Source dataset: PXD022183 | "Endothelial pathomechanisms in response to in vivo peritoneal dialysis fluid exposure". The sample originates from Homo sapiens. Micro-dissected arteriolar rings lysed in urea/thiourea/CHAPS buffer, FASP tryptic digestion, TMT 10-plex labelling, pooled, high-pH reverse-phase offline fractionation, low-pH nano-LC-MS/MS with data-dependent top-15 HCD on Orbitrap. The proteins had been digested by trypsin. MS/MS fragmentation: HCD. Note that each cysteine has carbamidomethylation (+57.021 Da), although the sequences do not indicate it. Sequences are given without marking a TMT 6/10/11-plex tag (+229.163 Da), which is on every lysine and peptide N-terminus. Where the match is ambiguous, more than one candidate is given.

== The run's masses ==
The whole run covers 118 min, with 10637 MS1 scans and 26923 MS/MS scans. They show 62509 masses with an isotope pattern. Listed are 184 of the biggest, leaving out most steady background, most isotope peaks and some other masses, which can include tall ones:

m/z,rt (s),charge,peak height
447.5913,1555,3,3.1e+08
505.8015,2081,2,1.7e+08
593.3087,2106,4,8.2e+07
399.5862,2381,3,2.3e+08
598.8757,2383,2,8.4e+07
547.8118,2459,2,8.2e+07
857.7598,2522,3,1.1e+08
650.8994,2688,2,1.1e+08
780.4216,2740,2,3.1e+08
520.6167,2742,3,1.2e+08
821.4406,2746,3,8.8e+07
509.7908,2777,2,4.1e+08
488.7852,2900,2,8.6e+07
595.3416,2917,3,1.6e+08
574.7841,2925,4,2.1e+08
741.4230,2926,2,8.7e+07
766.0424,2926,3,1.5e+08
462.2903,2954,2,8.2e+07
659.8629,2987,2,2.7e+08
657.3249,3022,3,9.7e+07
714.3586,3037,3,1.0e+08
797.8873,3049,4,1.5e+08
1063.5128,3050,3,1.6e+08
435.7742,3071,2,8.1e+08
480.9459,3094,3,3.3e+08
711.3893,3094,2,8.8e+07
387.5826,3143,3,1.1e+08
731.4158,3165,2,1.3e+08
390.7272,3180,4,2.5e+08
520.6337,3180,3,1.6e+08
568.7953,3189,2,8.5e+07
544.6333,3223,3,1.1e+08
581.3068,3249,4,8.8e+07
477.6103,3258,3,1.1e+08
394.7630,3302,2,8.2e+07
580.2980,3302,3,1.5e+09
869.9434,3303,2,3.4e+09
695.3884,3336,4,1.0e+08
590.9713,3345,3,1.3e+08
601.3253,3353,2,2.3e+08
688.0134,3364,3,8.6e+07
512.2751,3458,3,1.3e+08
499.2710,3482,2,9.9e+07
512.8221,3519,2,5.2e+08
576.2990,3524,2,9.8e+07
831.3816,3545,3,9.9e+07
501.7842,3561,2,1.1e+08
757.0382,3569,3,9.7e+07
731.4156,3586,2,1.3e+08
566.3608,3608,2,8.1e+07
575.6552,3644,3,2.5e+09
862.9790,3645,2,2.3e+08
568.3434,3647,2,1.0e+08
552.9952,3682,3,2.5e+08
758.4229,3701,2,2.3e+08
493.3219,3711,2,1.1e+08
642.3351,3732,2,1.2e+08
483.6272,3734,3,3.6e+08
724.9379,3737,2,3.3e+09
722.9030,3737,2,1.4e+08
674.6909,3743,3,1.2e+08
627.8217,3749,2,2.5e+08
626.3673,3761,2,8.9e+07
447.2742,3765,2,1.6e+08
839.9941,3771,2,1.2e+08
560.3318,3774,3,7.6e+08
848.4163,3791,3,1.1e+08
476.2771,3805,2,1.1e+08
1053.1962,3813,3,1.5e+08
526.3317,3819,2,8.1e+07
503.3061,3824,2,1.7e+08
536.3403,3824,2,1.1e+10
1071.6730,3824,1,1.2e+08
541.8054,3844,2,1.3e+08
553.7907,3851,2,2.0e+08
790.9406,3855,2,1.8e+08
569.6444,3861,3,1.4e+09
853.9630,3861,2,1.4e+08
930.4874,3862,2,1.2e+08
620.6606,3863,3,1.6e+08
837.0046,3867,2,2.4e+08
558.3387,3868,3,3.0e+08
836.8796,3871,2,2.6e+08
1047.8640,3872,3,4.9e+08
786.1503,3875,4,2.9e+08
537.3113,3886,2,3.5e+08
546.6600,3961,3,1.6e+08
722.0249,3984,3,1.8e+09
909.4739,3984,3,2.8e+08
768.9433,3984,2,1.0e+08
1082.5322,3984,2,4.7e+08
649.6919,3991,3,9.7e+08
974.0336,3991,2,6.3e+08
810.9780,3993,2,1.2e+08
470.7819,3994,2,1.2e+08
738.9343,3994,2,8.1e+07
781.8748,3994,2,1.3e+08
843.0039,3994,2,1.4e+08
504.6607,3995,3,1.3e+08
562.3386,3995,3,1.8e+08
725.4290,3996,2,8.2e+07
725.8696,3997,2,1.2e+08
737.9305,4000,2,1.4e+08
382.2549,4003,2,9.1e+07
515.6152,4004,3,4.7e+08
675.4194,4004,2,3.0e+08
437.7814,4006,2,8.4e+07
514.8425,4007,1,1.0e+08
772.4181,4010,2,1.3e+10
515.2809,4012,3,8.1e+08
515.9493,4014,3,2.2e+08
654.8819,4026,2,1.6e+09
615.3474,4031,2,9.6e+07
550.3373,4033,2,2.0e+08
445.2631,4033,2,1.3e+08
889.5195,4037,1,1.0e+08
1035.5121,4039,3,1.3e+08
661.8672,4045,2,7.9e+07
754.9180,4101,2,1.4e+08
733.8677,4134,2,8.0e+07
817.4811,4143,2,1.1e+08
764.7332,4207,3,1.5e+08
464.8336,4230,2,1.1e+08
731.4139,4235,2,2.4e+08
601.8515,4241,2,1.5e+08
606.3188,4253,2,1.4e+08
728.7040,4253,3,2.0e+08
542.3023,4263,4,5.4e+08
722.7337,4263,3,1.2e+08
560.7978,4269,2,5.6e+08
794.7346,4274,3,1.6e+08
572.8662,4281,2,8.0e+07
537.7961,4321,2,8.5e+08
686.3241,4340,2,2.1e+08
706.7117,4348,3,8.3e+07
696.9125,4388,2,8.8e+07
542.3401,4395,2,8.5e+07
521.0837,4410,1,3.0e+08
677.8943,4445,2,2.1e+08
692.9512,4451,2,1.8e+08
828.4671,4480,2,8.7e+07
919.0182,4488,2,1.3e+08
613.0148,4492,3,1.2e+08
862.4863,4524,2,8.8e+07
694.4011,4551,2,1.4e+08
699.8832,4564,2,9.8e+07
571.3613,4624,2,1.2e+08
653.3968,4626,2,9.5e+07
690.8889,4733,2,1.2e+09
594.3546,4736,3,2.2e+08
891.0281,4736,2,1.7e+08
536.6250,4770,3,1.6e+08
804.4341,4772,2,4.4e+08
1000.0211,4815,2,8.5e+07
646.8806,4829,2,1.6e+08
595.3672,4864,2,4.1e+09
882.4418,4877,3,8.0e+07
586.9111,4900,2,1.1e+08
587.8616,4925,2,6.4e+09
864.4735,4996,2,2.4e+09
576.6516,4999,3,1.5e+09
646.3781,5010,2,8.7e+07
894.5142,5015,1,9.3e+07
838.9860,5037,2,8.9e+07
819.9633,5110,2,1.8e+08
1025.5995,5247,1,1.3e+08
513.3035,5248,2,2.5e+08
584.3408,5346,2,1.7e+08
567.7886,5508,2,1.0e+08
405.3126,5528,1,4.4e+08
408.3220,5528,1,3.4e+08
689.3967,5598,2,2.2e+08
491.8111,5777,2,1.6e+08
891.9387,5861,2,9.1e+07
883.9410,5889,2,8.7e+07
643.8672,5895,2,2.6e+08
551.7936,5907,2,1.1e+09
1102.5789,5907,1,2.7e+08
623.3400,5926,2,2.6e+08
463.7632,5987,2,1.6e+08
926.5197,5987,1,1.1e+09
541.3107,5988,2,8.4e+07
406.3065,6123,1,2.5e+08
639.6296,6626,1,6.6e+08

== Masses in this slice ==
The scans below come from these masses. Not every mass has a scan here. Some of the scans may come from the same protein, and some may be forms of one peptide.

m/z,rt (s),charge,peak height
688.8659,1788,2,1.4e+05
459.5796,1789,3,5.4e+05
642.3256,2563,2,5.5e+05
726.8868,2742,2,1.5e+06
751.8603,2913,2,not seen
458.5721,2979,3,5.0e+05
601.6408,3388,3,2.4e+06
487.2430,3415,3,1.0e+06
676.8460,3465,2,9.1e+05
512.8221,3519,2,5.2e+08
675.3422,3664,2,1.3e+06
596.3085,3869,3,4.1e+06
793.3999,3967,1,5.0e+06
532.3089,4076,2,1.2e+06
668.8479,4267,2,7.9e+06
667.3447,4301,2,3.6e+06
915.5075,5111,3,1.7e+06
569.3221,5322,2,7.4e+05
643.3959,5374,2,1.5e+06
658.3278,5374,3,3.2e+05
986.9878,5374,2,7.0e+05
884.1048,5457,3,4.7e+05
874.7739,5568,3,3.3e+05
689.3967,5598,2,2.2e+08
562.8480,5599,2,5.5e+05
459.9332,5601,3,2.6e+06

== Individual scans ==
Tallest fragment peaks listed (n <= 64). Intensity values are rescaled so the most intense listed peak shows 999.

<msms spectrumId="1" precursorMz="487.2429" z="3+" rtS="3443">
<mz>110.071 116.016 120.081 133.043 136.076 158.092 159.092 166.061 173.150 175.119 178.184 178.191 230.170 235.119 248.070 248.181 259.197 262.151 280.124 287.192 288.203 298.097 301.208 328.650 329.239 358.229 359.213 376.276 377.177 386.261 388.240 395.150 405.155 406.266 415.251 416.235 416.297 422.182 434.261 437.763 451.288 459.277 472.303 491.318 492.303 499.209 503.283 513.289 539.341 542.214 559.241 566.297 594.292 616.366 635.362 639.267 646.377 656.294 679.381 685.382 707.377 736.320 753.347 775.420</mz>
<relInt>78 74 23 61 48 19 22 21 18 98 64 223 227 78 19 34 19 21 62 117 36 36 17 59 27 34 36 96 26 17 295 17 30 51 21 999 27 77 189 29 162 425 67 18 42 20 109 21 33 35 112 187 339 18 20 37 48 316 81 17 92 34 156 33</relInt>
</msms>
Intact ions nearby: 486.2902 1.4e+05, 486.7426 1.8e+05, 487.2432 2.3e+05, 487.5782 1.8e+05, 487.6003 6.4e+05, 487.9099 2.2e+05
Potential peptides: {"GFCLPPHCSR": "99%"}
Protein: Creatine kinase B-type (CKB, P12277)
Assigned peaks: {"110.071": "H immonium", "120.081": "F immonium", "133.043": "C(cam) immonium", "158.092": "y1-NH3", "175.119": "y1", "230.170": "tag ion", "259.197": "a1", "262.151": "y2", "280.124": "y4++", "287.192": "b1", "328.650": "y5++", "377.177": "y6++", "395.150": "PHC internal", "405.155": "y3-NH3", "406.266": "a2", "422.182": "y3", "434.261": "b2", "542.214": "y4-NH3", "559.241": "y4", "566.297": "a3", "594.292": "b3", "639.267": "y5-NH3", "656.294": "y5", "679.381": "a4", "707.377": "b4", "736.320": "y6-NH3", "753.347": "y6"}

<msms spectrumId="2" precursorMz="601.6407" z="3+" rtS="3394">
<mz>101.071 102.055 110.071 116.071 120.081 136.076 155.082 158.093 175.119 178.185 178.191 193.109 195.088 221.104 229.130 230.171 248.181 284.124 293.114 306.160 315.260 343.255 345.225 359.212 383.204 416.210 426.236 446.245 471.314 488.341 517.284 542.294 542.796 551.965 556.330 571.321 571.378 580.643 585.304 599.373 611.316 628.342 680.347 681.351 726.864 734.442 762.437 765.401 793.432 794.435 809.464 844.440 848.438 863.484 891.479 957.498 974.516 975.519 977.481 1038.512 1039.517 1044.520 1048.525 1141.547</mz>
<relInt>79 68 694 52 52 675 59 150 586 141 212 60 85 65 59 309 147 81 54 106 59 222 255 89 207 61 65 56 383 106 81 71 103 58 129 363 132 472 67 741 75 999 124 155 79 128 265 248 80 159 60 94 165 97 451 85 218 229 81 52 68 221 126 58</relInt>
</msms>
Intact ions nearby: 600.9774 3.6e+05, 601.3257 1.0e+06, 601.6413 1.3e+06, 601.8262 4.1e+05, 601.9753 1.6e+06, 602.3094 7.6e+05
Potential peptides: {"LQQYEM[+15.9949]HGPEGLR": "99%"}
Protein: Alpha-2-macroglobulin (A2M, P01023)
Assigned peaks: {"101.071": "Q immonium", "102.055": "E immonium", "110.071": "H immonium", "136.076": "Y immonium", "155.082": "GP internal", "158.093": "y1-NH3", "175.119": "y1", "195.088": "HG internal", "230.171": "tag ion", "284.124": "GPE internal", "293.114": "YE internal", "306.160": "y6-NH3++", "315.260": "a1", "343.255": "b1", "345.225": "y3", "383.204": "y7++", "471.314": "b2", "571.321": "y5", "571.378": "a3", "599.373": "b3", "611.316": "y6-NH3", "628.342": "y6", "734.442": "a4", "762.437": "b4", "765.401": "y7", "848.438": "y8-CH4SO", "863.484": "a5", "891.479": "b5", "974.516": "b6-CH4SO", "975.519": "b6-CH4SO isotope", "977.481": "y9-CH4SO", "1038.512": "b6"}

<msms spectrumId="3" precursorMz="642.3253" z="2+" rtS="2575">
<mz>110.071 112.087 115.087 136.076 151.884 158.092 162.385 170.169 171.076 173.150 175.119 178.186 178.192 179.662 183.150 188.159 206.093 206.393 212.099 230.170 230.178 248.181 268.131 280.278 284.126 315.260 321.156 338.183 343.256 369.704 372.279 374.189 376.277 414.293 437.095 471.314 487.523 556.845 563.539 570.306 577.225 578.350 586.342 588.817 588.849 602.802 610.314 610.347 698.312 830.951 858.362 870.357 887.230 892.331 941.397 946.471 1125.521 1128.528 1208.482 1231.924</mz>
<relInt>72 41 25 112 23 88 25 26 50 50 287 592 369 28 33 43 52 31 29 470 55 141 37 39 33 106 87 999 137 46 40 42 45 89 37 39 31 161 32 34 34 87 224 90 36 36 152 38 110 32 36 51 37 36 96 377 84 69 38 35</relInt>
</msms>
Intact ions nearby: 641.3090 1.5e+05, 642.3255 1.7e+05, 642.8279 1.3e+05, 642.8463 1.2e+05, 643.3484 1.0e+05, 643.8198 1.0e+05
Potential peptides: {"IAGDTSGDYR": "99%"}
Protein: Annexin A7 (ANXA7, P20073)
Assigned peaks: {"112.087": "R-NH3 immonium", "136.076": "Y immonium", "158.092": "y1-NH3", "175.119": "y1", "230.170": "tag ion", "315.260": "a1", "321.156": "y2-NH3", "338.183": "y2", "343.256": "b1", "414.293": "b2", "471.314": "b3", "586.342": "b4", "698.312": "y6", "870.357": "y8", "941.397": "y9", "946.471": "b8"}

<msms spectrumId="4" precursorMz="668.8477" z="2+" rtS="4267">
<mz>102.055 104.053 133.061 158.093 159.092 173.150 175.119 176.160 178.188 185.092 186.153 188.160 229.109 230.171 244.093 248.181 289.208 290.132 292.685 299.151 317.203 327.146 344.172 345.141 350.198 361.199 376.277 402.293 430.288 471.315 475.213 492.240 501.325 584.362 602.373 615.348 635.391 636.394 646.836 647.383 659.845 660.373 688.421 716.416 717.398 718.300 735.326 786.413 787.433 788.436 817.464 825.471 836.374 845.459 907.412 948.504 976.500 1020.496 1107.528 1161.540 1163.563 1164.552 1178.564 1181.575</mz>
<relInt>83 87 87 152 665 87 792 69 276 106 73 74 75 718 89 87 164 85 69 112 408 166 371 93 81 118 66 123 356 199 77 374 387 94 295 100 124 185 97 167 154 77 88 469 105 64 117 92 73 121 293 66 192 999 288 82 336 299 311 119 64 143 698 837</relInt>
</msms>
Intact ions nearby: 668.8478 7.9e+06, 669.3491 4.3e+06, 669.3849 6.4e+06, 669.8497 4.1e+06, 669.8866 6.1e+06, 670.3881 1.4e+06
Potential peptides: {"SLATNEMWR": "99%"}
Protein: Single-stranded DNA-binding protein, mitochondrial (SSBP1, Q04837)
Assigned peaks: {"102.055": "E immonium", "104.053": "M immonium", "158.093": "y1-NH3", "159.092": "W immonium", "175.119": "y1", "230.171": "tag ion", "244.093": "NE internal", "289.208": "a1", "317.203": "b1", "344.172": "y2-NH3", "345.141": "TNE internal", "361.199": "y2", "402.293": "a2", "430.288": "b2", "475.213": "y3-NH3", "492.240": "y3", "501.325": "b3", "584.362": "b4-H2O", "602.373": "b4", "659.845": "precursor-H2O++", "688.421": "a5", "716.416": "b5", "718.300": "y5-NH3", "735.326": "y5", "817.464": "a6", "836.374": "y6", "845.459": "b6", "907.412": "y7", "948.504": "a7", "976.500": "b7", "1020.496": "y8"}

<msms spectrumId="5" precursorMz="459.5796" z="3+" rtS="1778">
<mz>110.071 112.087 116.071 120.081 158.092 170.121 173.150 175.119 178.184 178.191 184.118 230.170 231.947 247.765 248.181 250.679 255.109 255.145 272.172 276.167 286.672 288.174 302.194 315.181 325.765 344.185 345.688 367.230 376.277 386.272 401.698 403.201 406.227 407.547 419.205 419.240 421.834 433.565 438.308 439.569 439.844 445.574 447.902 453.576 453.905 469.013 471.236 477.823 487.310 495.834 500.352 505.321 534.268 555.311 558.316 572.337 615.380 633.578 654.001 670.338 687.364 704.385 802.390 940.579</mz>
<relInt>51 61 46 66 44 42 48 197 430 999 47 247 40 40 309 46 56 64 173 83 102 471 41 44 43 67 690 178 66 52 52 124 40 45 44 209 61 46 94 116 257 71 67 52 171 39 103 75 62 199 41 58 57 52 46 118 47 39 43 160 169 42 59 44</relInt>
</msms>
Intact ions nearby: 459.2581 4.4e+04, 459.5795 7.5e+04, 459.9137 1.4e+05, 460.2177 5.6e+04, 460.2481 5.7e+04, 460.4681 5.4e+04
Potential peptides: {"RADDDRFPR": "99%"}
Protein: Eukaryotic translation initiation factor 3 subunit A (EIF3A, Q14152)
Assigned peaks: {"112.087": "R-NH3 immonium", "120.081": "F immonium", "158.092": "y1-NH3", "175.119": "y1", "230.170": "tag ion", "255.145": "y2-NH3", "272.172": "y2", "286.672": "b3++", "288.174": "y4++", "344.185": "b4++", "345.688": "y5++", "386.272": "b1", "401.698": "b5++", "403.201": "y6++", "419.205": "DRF internal", "419.240": "y3", "453.576": "precursor-H2O+++", "453.905": "precursor-NH3+++", "471.236": "b6-NH3++", "555.311": "b3-NH3", "558.316": "y4-NH3", "572.337": "b3", "670.338": "b4-NH3", "687.364": "b4", "802.390": "b5"}

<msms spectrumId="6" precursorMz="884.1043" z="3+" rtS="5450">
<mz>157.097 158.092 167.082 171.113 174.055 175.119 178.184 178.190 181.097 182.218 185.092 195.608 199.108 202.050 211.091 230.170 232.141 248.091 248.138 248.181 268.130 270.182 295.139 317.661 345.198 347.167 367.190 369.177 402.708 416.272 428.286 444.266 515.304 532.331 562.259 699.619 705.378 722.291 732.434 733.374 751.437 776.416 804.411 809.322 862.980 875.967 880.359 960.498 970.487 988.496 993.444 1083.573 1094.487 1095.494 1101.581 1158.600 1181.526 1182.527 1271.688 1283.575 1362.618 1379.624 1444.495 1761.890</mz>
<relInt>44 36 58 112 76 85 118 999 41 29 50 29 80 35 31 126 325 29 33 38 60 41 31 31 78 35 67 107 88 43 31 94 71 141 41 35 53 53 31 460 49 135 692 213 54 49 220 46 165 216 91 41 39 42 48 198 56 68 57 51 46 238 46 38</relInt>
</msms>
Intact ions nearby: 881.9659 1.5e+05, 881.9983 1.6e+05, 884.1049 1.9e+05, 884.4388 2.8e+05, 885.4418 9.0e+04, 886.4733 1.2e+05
Potential peptides: {"DVAW[+31.9898]APSIGLPTSTIASCSQDGR": "90%"}
Protein: Protein SEC13 homolog (SEC13, P55735)
Assigned peaks: {"157.097": "PS-CO internal", "158.092": "y1-NH3", "167.082": "PS-H2O internal", "171.113": "VA internal", "175.119": "y1", "181.097": "PT-H2O internal", "185.092": "PS internal", "199.108": "PT internal", "230.170": "tag ion", "232.141": "y2", "345.198": "b1", "347.167": "y3", "416.272": "a2", "444.266": "b2", "515.304": "b3", "562.259": "y5", "705.378": "a4", "722.291": "y6", "733.374": "b4", "776.416": "a5", "804.411": "b5", "809.322": "y7", "880.359": "y8", "960.498": "a7", "970.487": "b7-H2O", "988.496": "b7", "993.444": "y9", "1083.573": "b8-H2O", "1094.487": "y10", "1095.494": "y10 isotope", "1101.581": "b8", "1158.600": "b9", "1181.526": "y11", "1182.527": "y11 isotope", "1271.688": "b10", "1379.624": "y13"}

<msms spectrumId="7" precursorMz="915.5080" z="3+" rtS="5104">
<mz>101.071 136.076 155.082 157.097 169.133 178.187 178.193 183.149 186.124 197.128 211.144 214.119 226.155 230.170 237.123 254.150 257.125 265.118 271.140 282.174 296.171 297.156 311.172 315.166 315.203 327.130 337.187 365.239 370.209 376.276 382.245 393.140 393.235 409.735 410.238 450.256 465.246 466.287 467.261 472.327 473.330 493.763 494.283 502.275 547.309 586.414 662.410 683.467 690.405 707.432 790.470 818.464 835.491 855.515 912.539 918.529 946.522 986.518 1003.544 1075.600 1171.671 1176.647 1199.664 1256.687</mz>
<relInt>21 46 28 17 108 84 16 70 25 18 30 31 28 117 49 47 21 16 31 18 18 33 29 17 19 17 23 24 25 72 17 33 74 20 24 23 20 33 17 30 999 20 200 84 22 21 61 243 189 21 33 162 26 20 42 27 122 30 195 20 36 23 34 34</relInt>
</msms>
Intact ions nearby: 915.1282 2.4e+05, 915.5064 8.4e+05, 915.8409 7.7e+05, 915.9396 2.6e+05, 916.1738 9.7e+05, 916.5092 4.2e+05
Potential peptides: {"YTPVQQGPVGVNVTYGGDPIPK": "99%"}
Protein: Filamin-A (FLNA, P21333)
Assigned peaks: {"101.071": "Q immonium", "136.076": "Y immonium", "155.082": "GP internal", "157.097": "VG internal", "169.133": "PV-CO internal", "183.149": "PI-CO internal", "186.124": "VN-CO internal", "197.128": "PV internal", "211.144": "PI internal", "214.119": "VN internal", "230.170": "tag ion", "237.123": "TY-CO internal", "254.150": "GPV internal", "257.125": "QQ internal", "265.118": "TY internal", "271.140": "GVN internal", "297.156": "NVT-H2O internal", "311.172": "GPVG internal", "315.166": "NVT internal", "327.130": "GGDP internal", "365.239": "a1", "370.209": "VGVN internal", "376.276": "y1", "393.140": "YGGD internal", "393.235": "b1", "466.287": "a2", "467.261": "PVGVN internal", "473.330": "y2", "494.283": "b2", "586.414": "y3", "662.410": "a4", "683.467": "y4", "690.405": "b4", "790.470": "a5", "818.464": "b5", "855.515": "y6", "912.539": "y7", "918.529": "a6", "946.522": "b6", "986.518": "b7-NH3", "1003.544": "b7", "1075.600": "y8", "1171.671": "a9", "1176.647": "y9", "1199.664": "b9", "1256.687": "b10"}

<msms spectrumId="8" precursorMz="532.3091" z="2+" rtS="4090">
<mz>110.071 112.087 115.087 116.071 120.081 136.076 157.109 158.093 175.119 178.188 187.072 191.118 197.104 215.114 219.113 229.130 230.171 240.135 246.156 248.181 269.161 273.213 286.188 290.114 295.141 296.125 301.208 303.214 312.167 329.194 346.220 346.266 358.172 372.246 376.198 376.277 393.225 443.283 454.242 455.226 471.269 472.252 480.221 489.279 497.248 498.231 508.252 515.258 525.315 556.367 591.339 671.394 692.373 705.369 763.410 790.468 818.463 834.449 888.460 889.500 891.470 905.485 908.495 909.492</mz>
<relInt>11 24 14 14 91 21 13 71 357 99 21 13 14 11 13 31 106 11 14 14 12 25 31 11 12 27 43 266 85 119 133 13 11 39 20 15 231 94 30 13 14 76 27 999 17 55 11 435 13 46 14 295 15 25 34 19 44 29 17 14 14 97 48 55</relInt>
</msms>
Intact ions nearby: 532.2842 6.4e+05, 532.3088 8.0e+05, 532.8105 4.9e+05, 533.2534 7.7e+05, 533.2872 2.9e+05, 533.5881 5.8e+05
Potential peptides: {"AAALDFAR": "99%"}
Protein: SH2B adapter protein 1 (SH2B1, Q9NRF2)
Assigned peaks: {"112.087": "R-NH3 immonium", "120.081": "F immonium", "157.109": "y1-H2O", "158.093": "y1-NH3", "175.119": "y1", "229.130": "y2-NH3", "230.171": "tag ion", "246.156": "y2", "273.213": "a1", "301.208": "b1", "372.246": "b2", "376.198": "y3-NH3", "393.225": "y3", "443.283": "b3", "508.252": "y4", "556.367": "b4", "671.394": "b5", "692.373": "y6", "763.410": "y7", "790.468": "a6", "818.463": "b6", "889.500": "b7"}

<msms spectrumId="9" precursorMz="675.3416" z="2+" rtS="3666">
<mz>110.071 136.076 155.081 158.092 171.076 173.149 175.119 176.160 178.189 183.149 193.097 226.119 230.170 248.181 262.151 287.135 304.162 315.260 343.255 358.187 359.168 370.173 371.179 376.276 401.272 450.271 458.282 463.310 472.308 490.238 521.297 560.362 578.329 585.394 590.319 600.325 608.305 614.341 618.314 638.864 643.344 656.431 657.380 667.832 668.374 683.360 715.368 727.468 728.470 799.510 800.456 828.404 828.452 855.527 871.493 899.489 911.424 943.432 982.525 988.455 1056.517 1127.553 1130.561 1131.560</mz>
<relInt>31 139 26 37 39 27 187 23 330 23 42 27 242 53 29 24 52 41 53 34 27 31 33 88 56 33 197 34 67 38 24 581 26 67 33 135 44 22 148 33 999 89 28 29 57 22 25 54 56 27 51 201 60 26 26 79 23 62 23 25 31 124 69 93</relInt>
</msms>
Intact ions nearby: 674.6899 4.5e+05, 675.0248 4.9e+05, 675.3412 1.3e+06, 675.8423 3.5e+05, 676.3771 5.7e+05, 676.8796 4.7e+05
Potential peptides: {"LDCPLAM[+15.9949]ER": "99%"}
Protein: Vacuolar protein sorting-associated protein 28 homolog (VPS28, Q9UK41)
Assigned peaks: {"158.092": "y1-NH3", "175.119": "y1", "230.170": "tag ion", "287.135": "y2-NH3", "304.162": "y2", "315.260": "a1", "343.255": "b1", "458.282": "b2", "590.319": "a3", "618.314": "b3", "643.344": "precursor-CH4SO++", "668.374": "y6-CH4SO", "715.368": "b4", "800.456": "a5", "828.404": "y7-CH4SO", "828.452": "b5", "871.493": "a6", "899.489": "b6", "943.432": "y8-CH4SO", "982.525": "b7-CH4SO"}

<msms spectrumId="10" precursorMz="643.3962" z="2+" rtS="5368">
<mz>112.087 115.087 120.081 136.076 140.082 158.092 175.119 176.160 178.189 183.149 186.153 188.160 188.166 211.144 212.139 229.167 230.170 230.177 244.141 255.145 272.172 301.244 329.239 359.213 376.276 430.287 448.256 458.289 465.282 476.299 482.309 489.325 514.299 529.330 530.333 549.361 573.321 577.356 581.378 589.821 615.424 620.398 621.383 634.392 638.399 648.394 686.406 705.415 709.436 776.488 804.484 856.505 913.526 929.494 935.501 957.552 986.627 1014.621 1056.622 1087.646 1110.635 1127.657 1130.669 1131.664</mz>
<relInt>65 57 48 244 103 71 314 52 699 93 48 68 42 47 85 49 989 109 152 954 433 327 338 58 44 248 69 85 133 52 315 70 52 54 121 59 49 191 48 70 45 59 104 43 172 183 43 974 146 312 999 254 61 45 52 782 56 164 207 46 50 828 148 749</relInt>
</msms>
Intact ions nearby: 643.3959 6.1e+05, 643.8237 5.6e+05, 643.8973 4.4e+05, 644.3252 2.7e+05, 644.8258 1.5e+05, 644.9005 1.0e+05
Potential peptides: {"VTFAGVPIPR": "99%"}
Protein: Filamin-A (FLNA, P21333)
Assigned peaks: {"112.087": "R-NH3 immonium", "120.081": "F immonium", "158.092": "y1-NH3", "175.119": "y1", "183.149": "PI-CO internal", "211.144": "PI internal", "230.170": "tag ion", "255.145": "y2-NH3", "272.172": "y2", "301.244": "a1", "329.239": "b1", "430.287": "b2", "465.282": "y4-NH3", "482.309": "y4", "549.361": "a3", "577.356": "b3", "581.378": "y5", "620.398": "a4", "634.392": "precursor-H2O++", "638.399": "y6", "648.394": "b4", "705.415": "b5", "709.436": "y7", "776.488": "a6", "804.484": "b6", "856.505": "y8", "957.552": "y9", "986.627": "a8", "1014.621": "b8"}

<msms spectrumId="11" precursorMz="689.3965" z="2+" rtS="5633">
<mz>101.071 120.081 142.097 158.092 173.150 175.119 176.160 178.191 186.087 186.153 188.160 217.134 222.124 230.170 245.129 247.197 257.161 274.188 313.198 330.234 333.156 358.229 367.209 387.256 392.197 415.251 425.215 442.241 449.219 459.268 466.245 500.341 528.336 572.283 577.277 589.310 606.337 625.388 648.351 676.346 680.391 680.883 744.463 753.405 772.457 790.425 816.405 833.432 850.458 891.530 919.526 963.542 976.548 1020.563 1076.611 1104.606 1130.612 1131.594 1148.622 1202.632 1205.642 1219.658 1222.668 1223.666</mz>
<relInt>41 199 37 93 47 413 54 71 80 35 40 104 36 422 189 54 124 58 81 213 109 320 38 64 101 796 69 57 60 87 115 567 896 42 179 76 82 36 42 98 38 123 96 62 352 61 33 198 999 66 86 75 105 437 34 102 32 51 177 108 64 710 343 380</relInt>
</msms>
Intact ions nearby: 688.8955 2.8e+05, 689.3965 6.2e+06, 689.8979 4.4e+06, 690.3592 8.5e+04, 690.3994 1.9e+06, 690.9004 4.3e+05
Potential peptides: {"QGIPFFGQVR": "99%"}
Protein: Alpha-2-macroglobulin (A2M, P01023)
Assigned peaks: {"101.071": "Q immonium", "120.081": "F immonium", "158.092": "y1-NH3", "175.119": "y1", "186.087": "GQ internal", "217.134": "PF-CO internal", "230.170": "tag ion", "245.129": "PF internal", "257.161": "y2-NH3", "274.188": "y2", "330.234": "a1", "333.156": "FGQ internal", "358.229": "b1", "387.256": "a2", "392.197": "PFF internal", "415.251": "b2", "442.241": "y4-NH3", "449.219": "PFFG internal", "459.268": "y4", "500.341": "a3", "528.336": "b3", "577.277": "PFFGQ internal", "589.310": "y5-NH3", "606.337": "y5", "625.388": "b4", "676.346": "PFFGQV internal", "680.391": "precursor-H2O++", "680.883": "precursor-NH3++", "744.463": "a5", "753.405": "y6", "772.457": "b5", "833.432": "y7-NH3", "850.458": "y7", "891.530": "a6", "919.526": "b6", "963.542": "y8", "976.548": "b7", "1020.563": "y9", "1076.611": "a8", "1104.606": "b8"}

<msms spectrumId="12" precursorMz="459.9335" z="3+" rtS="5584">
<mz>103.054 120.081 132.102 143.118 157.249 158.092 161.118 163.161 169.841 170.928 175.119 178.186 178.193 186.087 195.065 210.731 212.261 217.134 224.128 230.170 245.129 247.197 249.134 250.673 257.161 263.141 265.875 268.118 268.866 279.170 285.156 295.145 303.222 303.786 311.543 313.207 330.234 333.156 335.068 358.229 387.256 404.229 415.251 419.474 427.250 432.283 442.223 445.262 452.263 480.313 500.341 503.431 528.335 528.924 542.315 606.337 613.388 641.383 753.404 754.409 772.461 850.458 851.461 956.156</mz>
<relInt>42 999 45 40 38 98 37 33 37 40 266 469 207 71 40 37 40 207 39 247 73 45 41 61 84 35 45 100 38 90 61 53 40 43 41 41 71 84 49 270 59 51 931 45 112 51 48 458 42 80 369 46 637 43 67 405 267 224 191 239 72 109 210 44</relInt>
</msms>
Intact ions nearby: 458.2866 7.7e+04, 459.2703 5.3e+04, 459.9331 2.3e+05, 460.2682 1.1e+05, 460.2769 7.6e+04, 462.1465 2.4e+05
The same neutral mass as scan 11, at another charge. Recurring here: that scan's b1, b2, b3, b5, y1, y5, y6 and y7.
Potential peptides: {"QGIPFFGQVR": "98%"}
Protein: Alpha-2-macroglobulin (A2M, P01023)
Assigned peaks: {"120.081": "F immonium", "158.092": "y1-NH3", "175.119": "y1", "186.087": "GQ internal", "217.134": "PF-CO internal", "230.170": "tag ion", "245.129": "PF internal", "257.161": "y2-NH3", "285.156": "GQV internal", "295.145": "FF internal", "330.234": "a1", "333.156": "FGQ internal", "358.229": "b1", "387.256": "a2", "415.251": "b2", "500.341": "a3", "528.335": "b3", "606.337": "y5", "753.404": "y6", "772.461": "b5", "850.458": "y7"}

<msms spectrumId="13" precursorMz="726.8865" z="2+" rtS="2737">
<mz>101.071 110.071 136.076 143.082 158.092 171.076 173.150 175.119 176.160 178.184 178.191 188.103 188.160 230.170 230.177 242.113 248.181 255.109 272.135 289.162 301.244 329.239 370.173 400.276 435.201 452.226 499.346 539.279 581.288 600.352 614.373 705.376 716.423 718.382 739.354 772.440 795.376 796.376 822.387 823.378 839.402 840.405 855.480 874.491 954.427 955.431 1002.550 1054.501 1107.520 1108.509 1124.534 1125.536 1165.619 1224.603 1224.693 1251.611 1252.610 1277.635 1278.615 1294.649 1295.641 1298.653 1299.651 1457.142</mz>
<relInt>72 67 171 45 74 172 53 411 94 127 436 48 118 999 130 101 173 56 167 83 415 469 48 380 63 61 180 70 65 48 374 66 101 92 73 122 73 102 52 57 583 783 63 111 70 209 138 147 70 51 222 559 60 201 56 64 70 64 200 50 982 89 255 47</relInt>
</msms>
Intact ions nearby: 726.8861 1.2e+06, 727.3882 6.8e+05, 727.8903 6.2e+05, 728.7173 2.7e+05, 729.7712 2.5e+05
Potential peptides: {"VAVDTGTQYNR": "99%"}
Protein: Nuclear receptor-interacting protein 2 (NRIP2, Q9BQI9)
Assigned peaks: {"101.071": "Q immonium", "136.076": "Y immonium", "158.092": "y1-NH3", "175.119": "y1", "230.170": "tag ion", "272.135": "y2-NH3", "289.162": "y2", "301.244": "a1", "329.239": "b1", "400.276": "b2", "435.201": "y3-NH3", "452.226": "y3", "499.346": "b3", "614.373": "b4", "772.440": "b6", "839.402": "y7", "855.480": "b7-H2O", "954.427": "y8", "1124.534": "y10"}

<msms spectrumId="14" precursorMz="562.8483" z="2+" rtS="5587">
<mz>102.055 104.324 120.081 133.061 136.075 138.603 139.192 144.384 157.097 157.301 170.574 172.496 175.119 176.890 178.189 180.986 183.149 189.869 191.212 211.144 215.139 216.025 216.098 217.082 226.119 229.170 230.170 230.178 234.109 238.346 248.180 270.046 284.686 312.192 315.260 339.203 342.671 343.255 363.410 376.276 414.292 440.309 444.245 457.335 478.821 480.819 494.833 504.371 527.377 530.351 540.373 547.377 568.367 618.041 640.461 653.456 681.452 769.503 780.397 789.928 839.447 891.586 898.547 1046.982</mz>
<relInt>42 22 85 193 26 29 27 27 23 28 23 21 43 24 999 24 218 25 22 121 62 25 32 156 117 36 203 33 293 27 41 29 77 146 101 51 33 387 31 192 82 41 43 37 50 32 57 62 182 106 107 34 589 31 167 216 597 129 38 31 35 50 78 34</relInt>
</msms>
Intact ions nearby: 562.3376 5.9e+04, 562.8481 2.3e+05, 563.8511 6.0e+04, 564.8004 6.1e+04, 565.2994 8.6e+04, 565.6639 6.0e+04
Potential peptides: {"LPQLPITN": "99%"}
Protein: Filamin-A (FLNA, P21333)
Assigned peaks: {"133.061": "y1", "216.098": "y2-H2O", "217.082": "y2-NH3", "230.170": "tag ion", "234.109": "y2", "312.192": "PIT internal", "315.260": "a1", "339.203": "PQL internal", "343.255": "b1", "440.309": "b2", "444.245": "y4", "540.373": "a3", "568.367": "b3", "653.456": "a4", "681.452": "b4", "891.586": "b6"}

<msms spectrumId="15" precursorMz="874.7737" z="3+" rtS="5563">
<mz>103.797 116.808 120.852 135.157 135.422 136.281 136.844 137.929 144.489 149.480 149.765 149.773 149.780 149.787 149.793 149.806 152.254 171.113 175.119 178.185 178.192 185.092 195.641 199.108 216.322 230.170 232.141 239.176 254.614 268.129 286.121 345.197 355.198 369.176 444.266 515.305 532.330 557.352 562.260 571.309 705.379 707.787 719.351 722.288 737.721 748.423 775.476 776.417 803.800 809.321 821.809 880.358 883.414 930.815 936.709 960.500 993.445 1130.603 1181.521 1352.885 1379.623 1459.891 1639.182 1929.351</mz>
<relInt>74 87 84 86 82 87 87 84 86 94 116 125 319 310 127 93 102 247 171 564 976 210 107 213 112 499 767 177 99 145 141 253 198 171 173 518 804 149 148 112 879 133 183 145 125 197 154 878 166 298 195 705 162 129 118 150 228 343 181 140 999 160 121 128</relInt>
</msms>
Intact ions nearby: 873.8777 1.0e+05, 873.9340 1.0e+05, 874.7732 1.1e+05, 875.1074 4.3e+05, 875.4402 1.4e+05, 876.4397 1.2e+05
Against scan 6, the neutral mass is about 27.99 Da lighter. The peaks in common include scan 6's y2, y5, y6, y7, y8, y9, y11 and y13. Shifted by that mass: that scan's b4 to 705.379, b5 to 776.417, b7 to 960.500, b9 to 1130.603.
Potential peptides: {"DVAW[+3.9949]APSIGLPTSTIASCSQDGR": "90%"}
Protein: Protein SEC13 homolog (SEC13, P55735)
Assigned peaks: {"171.113": "VA internal", "175.119": "y1", "185.092": "PS internal", "199.108": "PT internal", "230.170": "tag ion", "232.141": "y2", "345.197": "b1", "355.198": "PSIG internal", "444.266": "b2", "515.305": "b3", "562.260": "y5", "571.309": "PTSTIA internal", "705.379": "b4", "722.288": "y6", "748.423": "a5", "776.417": "b5", "809.321": "y7", "880.358": "y8", "960.500": "b7", "993.445": "y9", "1130.603": "b9", "1181.521": "y11", "1379.623": "y13"}

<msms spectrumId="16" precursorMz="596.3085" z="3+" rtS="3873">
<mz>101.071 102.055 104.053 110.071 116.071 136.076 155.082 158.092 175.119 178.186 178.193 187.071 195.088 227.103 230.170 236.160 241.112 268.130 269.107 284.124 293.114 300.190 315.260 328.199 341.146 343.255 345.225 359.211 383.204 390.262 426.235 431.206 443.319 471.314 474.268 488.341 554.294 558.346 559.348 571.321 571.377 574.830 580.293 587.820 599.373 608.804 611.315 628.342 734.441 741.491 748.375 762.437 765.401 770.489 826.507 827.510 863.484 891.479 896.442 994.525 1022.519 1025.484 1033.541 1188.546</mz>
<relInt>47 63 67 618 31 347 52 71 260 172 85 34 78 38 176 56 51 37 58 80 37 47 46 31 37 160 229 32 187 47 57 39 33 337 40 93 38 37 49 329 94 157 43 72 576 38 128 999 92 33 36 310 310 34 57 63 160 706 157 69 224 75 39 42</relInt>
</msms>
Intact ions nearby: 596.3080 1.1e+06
Compared with scan 2, the neutral mass is about 16.00 Da lighter. The peaks in common include that scan's b4, b5, y1, y3, y5, y6, y7 and y7++. Moved by the same mass: scan 2's b6 to 1022.519.
Potential peptides: {"LQQYEMHGPEGLR": "99%"}
Protein: Alpha-2-macroglobulin (A2M, P01023)
Assigned peaks: {"101.071": "Q immonium", "102.055": "E immonium", "104.053": "M immonium", "110.071": "H immonium", "136.076": "Y immonium", "155.082": "GP internal", "158.092": "y1-NH3", "175.119": "y1", "187.071": "EG internal", "195.088": "HG internal", "227.103": "PE internal", "230.170": "tag ion", "241.112": "MH-CO internal", "269.107": "MH internal", "284.124": "GPE internal", "293.114": "YE internal", "315.260": "a1", "328.199": "y3-NH3", "341.146": "GPEG internal", "343.255": "b1", "345.225": "y3", "383.204": "y7++", "443.319": "a2", "471.314": "b2", "474.268": "y4", "554.294": "y5-NH3", "571.321": "y5", "571.377": "a3", "580.293": "b7++", "599.373": "b3", "608.804": "b8++", "611.315": "y6-NH3", "628.342": "y6", "734.441": "a4", "748.375": "y7-NH3", "762.437": "b4", "765.401": "y7", "863.484": "a5", "891.479": "b5", "896.442": "y8", "994.525": "a6", "1022.519": "b6", "1025.484": "y9", "1188.546": "y10"}

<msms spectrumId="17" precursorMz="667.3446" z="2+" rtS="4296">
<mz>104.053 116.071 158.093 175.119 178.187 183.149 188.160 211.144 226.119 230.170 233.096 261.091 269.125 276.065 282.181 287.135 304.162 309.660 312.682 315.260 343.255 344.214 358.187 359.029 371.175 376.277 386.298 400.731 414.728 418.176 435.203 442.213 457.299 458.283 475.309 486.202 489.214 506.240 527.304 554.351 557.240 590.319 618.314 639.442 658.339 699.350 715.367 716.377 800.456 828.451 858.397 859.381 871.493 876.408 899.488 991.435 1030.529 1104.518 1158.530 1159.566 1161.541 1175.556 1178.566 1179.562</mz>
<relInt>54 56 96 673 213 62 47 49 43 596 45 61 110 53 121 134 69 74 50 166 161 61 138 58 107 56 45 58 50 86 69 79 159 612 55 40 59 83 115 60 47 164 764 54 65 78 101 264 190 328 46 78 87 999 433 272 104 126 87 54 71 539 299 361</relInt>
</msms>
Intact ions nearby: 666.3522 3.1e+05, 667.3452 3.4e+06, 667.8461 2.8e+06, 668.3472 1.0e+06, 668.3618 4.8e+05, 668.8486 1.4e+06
Against scan 9, this peptide measures about 15.99 Da lighter. Shared peaks include that scan's b1, b2, b3, b4, b5, b6, y1 and y2.
Potential peptides: {"LDCPLAMER": "99%"}
Protein: Vacuolar protein sorting-associated protein 28 homolog (VPS28, Q9UK41)
Assigned peaks: {"104.053": "M immonium", "158.093": "y1-NH3", "175.119": "y1", "183.149": "PL-CO internal", "211.144": "PL internal", "230.170": "tag ion", "233.096": "ME-CO internal", "261.091": "ME internal", "276.065": "DC internal", "282.181": "PLA internal", "287.135": "y2-NH3", "304.162": "y2", "315.260": "a1", "343.255": "b1", "371.175": "CPL internal", "418.176": "y3-NH3", "435.203": "y3", "442.213": "CPLA internal", "458.283": "b2", "486.202": "DCPL internal", "489.214": "y4-NH3", "506.240": "y4", "590.319": "a3", "618.314": "b3", "658.339": "precursor-H2O++", "699.350": "y6-NH3", "715.367": "b4", "716.377": "y6", "800.456": "a5", "828.451": "b5", "858.397": "y7-H2O", "859.381": "y7-NH3", "871.493": "a6", "876.408": "y7", "899.488": "b6", "991.435": "y8", "1030.529": "b7", "1159.566": "b8"}

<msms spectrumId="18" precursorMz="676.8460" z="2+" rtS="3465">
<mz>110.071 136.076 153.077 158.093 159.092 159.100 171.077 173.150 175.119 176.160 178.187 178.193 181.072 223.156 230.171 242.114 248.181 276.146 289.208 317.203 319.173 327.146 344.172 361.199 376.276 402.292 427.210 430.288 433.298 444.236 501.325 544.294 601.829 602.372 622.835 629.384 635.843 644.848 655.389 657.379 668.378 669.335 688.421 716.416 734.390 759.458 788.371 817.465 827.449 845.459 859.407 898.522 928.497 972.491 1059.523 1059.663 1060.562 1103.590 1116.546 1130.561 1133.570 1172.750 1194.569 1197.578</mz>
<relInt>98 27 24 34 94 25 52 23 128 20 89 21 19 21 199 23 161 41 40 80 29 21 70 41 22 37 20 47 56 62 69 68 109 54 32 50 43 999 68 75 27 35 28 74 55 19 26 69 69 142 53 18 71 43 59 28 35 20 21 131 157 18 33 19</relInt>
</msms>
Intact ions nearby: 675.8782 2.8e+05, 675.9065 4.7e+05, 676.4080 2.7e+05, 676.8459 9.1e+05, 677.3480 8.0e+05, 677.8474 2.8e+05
Relative to scan 4, the neutral mass is about 16.00 Da heavier. Shared peaks include that scan's b1, b2, b3, b4, b5, b6, y1 and y2.
Potential peptides: {"SLATNEM[+15.9949]WR": "99%"}
Protein: Single-stranded DNA-binding protein, mitochondrial (SSBP1, Q04837)
Assigned peaks: {"158.093": "y1-NH3", "159.092": "W immonium", "175.119": "y1", "230.171": "tag ion", "289.208": "a1", "317.203": "b1", "344.172": "y2-NH3", "361.199": "y2", "402.292": "a2", "430.288": "b2", "444.236": "y3-CH4SO", "501.325": "b3", "602.372": "b4", "644.848": "precursor-CH4SO++", "688.421": "a5", "716.416": "b5", "788.371": "y6-CH4SO", "817.465": "a6", "827.449": "b6-H2O", "845.459": "b6", "859.407": "y7-CH4SO", "928.497": "b7-CH4SO", "972.491": "y8-CH4SO"}

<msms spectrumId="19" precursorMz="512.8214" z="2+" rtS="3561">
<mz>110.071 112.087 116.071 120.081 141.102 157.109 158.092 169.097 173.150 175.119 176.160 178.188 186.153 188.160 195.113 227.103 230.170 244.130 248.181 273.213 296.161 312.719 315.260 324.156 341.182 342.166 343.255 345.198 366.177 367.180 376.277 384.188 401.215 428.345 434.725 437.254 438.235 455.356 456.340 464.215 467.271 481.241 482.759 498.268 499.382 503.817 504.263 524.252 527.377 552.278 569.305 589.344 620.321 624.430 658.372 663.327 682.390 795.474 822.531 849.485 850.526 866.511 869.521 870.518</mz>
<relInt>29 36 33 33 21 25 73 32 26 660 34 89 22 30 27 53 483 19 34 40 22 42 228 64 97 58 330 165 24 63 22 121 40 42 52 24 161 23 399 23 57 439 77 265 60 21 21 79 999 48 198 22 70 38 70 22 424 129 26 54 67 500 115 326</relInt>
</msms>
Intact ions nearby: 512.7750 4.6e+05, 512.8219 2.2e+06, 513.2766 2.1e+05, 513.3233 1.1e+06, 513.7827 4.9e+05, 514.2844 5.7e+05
Potential peptides: {"IIAPPER": "95%"}
Protein: Actin, cytoplasmic 2 (ACTG1, P63261) (or a close relative)
Assigned peaks: {"112.087": "R-NH3 immonium", "141.102": "AP-CO internal", "157.109": "y1-H2O", "158.092": "y1-NH3", "169.097": "AP internal", "175.119": "y1", "195.113": "PP internal", "227.103": "PE internal", "230.170": "tag ion", "315.260": "a1", "324.156": "PPE internal", "343.255": "b1", "384.188": "y3-NH3", "401.215": "y3", "428.345": "a2", "456.340": "b2", "481.241": "y4-NH3", "498.268": "y4", "499.382": "a3", "503.817": "precursor-H2O++", "527.377": "b3", "552.278": "y5-NH3", "569.305": "y5", "624.430": "b4", "682.390": "y6", "822.531": "a6", "850.526": "b6"}

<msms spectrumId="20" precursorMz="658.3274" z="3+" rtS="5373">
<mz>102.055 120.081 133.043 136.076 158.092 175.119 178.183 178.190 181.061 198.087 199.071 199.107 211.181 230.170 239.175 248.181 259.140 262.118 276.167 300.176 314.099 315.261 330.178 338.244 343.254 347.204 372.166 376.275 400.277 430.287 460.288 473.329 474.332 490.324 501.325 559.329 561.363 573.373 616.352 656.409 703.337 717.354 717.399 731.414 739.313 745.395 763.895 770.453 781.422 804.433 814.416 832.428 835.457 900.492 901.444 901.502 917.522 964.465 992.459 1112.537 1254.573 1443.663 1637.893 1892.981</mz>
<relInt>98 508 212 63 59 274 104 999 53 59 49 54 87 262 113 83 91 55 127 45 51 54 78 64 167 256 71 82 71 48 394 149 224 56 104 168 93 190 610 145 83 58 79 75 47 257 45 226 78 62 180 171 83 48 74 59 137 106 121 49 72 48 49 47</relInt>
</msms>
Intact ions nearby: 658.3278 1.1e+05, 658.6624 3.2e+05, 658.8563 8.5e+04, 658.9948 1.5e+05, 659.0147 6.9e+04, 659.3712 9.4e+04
Potential peptides: {"LGTDESCFNM[+15.9949]ILATR": "99%"}
Protein: Annexin A7 (ANXA7, P20073)
Assigned peaks: {"102.055": "E immonium", "120.081": "F immonium", "133.043": "C(cam) immonium", "158.092": "y1-NH3", "175.119": "y1", "230.170": "tag ion", "259.140": "y2-NH3", "262.118": "FN internal", "276.167": "y2", "315.261": "a1", "330.178": "y3-NH3", "343.254": "b1", "347.204": "y3", "400.277": "b2", "460.288": "y4", "473.329": "a3", "501.325": "b3", "573.373": "y5", "616.352": "b4", "656.409": "y6-CH4SO", "717.399": "a5", "745.395": "b5", "770.453": "y7-CH4SO", "804.433": "a6", "814.416": "b6-H2O", "832.428": "b6", "917.522": "y8-CH4SO", "964.465": "a7", "992.459": "b7"}

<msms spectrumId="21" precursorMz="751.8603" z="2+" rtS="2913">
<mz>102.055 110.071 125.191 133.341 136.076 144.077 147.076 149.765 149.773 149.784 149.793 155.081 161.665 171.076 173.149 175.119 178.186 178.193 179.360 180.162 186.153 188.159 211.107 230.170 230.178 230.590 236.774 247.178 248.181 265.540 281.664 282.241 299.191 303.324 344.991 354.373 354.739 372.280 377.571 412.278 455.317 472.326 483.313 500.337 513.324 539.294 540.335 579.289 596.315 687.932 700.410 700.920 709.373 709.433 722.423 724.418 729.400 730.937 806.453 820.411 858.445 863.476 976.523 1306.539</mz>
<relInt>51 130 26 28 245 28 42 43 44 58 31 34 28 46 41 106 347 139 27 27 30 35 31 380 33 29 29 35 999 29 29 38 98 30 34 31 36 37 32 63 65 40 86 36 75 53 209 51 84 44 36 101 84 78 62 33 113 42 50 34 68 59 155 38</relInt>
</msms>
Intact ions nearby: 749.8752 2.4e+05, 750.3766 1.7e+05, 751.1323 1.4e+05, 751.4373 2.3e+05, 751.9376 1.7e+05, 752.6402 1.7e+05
Potential peptides: none found

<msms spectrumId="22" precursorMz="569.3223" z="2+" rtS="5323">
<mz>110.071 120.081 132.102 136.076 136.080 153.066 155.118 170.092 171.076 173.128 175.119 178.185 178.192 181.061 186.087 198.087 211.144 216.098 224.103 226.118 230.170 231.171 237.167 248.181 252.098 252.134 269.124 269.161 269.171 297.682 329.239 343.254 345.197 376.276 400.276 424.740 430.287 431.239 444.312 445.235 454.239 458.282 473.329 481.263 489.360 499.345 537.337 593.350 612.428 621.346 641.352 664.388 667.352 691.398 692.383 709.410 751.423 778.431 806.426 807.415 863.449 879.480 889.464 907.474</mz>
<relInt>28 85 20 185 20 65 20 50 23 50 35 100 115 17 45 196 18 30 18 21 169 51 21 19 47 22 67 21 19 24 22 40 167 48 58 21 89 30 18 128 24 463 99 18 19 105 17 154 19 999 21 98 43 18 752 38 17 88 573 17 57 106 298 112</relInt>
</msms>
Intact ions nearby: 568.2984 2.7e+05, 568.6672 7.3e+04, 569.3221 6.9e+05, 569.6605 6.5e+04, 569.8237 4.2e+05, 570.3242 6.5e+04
Potential peptides: {"DLYANTVL": "99%"}
Protein: Actin, cytoplasmic 2 (ACTG1, P63261) (or a close relative)
Assigned peaks: {"132.102": "y1", "136.076": "Y immonium", "186.087": "AN internal", "198.087": "NT-H2O internal", "216.098": "NT internal", "230.170": "tag ion", "231.171": "y2", "345.197": "b1", "430.287": "a2", "458.282": "b2", "593.350": "a3", "621.346": "b3", "664.388": "a4", "692.383": "b4", "778.431": "a5", "806.426": "b5", "879.480": "a6", "889.464": "b6-H2O", "907.474": "b6"}

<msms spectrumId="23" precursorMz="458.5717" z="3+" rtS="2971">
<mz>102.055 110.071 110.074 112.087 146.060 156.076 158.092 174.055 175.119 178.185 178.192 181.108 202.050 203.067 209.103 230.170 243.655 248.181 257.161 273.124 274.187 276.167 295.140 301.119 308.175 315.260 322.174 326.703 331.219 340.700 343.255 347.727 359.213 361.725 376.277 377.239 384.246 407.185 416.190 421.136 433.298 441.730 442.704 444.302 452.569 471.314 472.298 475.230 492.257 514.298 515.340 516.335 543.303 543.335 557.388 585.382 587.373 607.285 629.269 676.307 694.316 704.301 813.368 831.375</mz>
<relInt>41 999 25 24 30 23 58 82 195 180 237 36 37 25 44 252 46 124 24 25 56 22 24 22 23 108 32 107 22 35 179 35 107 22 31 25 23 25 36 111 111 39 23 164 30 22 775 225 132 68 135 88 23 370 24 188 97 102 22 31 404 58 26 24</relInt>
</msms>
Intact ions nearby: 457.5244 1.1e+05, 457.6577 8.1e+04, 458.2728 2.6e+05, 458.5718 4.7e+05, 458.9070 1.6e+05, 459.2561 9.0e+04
Potential peptides: {"LEAHSDW[+31.9898]VR": "90%"}
Protein: Protein SEC13 homolog (SEC13, P55735)
Assigned peaks: {"102.055": "E immonium", "110.071": "H immonium", "112.087": "R-NH3 immonium", "158.092": "y1-NH3", "175.119": "y1", "181.108": "AH-CO internal", "203.067": "SD internal", "209.103": "AH internal", "230.170": "tag ion", "257.161": "y2-NH3", "274.187": "y2", "295.140": "y4-H2O++", "315.260": "a1", "340.700": "b4++", "343.255": "b1", "407.185": "y6-H2O++", "416.190": "y6++", "421.136": "SDW[+31.9898] internal", "441.730": "b6++", "442.704": "y7-H2O++", "444.302": "a2", "452.569": "precursor-H2O+++", "472.298": "b2", "475.230": "y3-NH3", "492.257": "y3", "515.340": "a3", "543.335": "b3", "607.285": "y4", "676.307": "y5-H2O", "694.316": "y5", "813.368": "y6-H2O", "831.375": "y6"}

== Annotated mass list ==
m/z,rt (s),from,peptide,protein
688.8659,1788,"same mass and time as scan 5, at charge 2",RADDDRFPR,EIF3A
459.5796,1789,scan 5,RADDDRFPR,EIF3A
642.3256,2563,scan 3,IAGDTSGDYR,ANXA7
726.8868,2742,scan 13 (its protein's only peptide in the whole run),VAVDTGTQYNR,NRIP2 (rests on one peptide)
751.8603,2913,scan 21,no label,-
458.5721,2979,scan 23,LEAHSDW[+31.9898]VR,SEC13
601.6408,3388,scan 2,LQQYEM[+15.9949]HGPEGLR,A2M
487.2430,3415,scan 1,GFCLPPHCSR,CKB
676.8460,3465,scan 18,SLATNEM[+15.9949]WR,SSBP1
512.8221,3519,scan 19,IIAPPER,ACTG1 (or a close relative)
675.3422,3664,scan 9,LDCPLAM[+15.9949]ER,VPS28
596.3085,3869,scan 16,LQQYEMHGPEGLR,A2M
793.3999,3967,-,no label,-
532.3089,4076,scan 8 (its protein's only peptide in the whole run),AAALDFAR,SH2B1 (rests on one peptide)
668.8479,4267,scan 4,SLATNEMWR,SSBP1
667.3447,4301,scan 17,LDCPLAMER,VPS28
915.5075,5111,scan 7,YTPVQQGPVGVNVTYGGDPIPK,FLNA
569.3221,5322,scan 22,DLYANTVL,ACTG1 (or a close relative)
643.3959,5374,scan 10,VTFAGVPIPR,FLNA
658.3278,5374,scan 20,LGTDESCFNM[+15.9949]ILATR,ANXA7
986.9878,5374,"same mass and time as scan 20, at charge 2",LGTDESCFNM[+15.9949]ILATR,ANXA7
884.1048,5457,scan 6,DVAW[+31.9898]APSIGLPTSTIASCSQDGR,SEC13
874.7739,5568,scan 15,DVAW[+3.9949]APSIGLPTSTIASCSQDGR,SEC13
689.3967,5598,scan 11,QGIPFFGQVR,A2M
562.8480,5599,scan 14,LPQLPITN,FLNA
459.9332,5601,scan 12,QGIPFFGQVR,A2M

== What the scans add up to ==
- Scans 2, 11, 12 and 16: 2 peptides of Alpha-2-macroglobulin (A2M, P01023). These scans cover residues 361-370 and 692-704 of its 1474 residues.
- Scans 3 and 20: 2 peptides of Annexin A7 (ANXA7, P20073). These scans cover residues 357-371 and 470-479 of its 488 residues.
- Scans 6, 15 and 23: 2 peptides of Protein SEC13 homolog (SEC13, P55735). These scans cover residues 208-239 of its 322 residues.
- Scans 7, 10 and 14: 3 peptides of Filamin-A (FLNA, P21333). These scans cover residues 180-187, 458-467 and 937-958 of its 2647 residues.
- Scans 19 and 22: 2 peptides of Actin, cytoplasmic 2 (ACTG1, P63261). These scans cover residues 292-299 and 329-335 of its 375 residues. Each could also come from a close relative.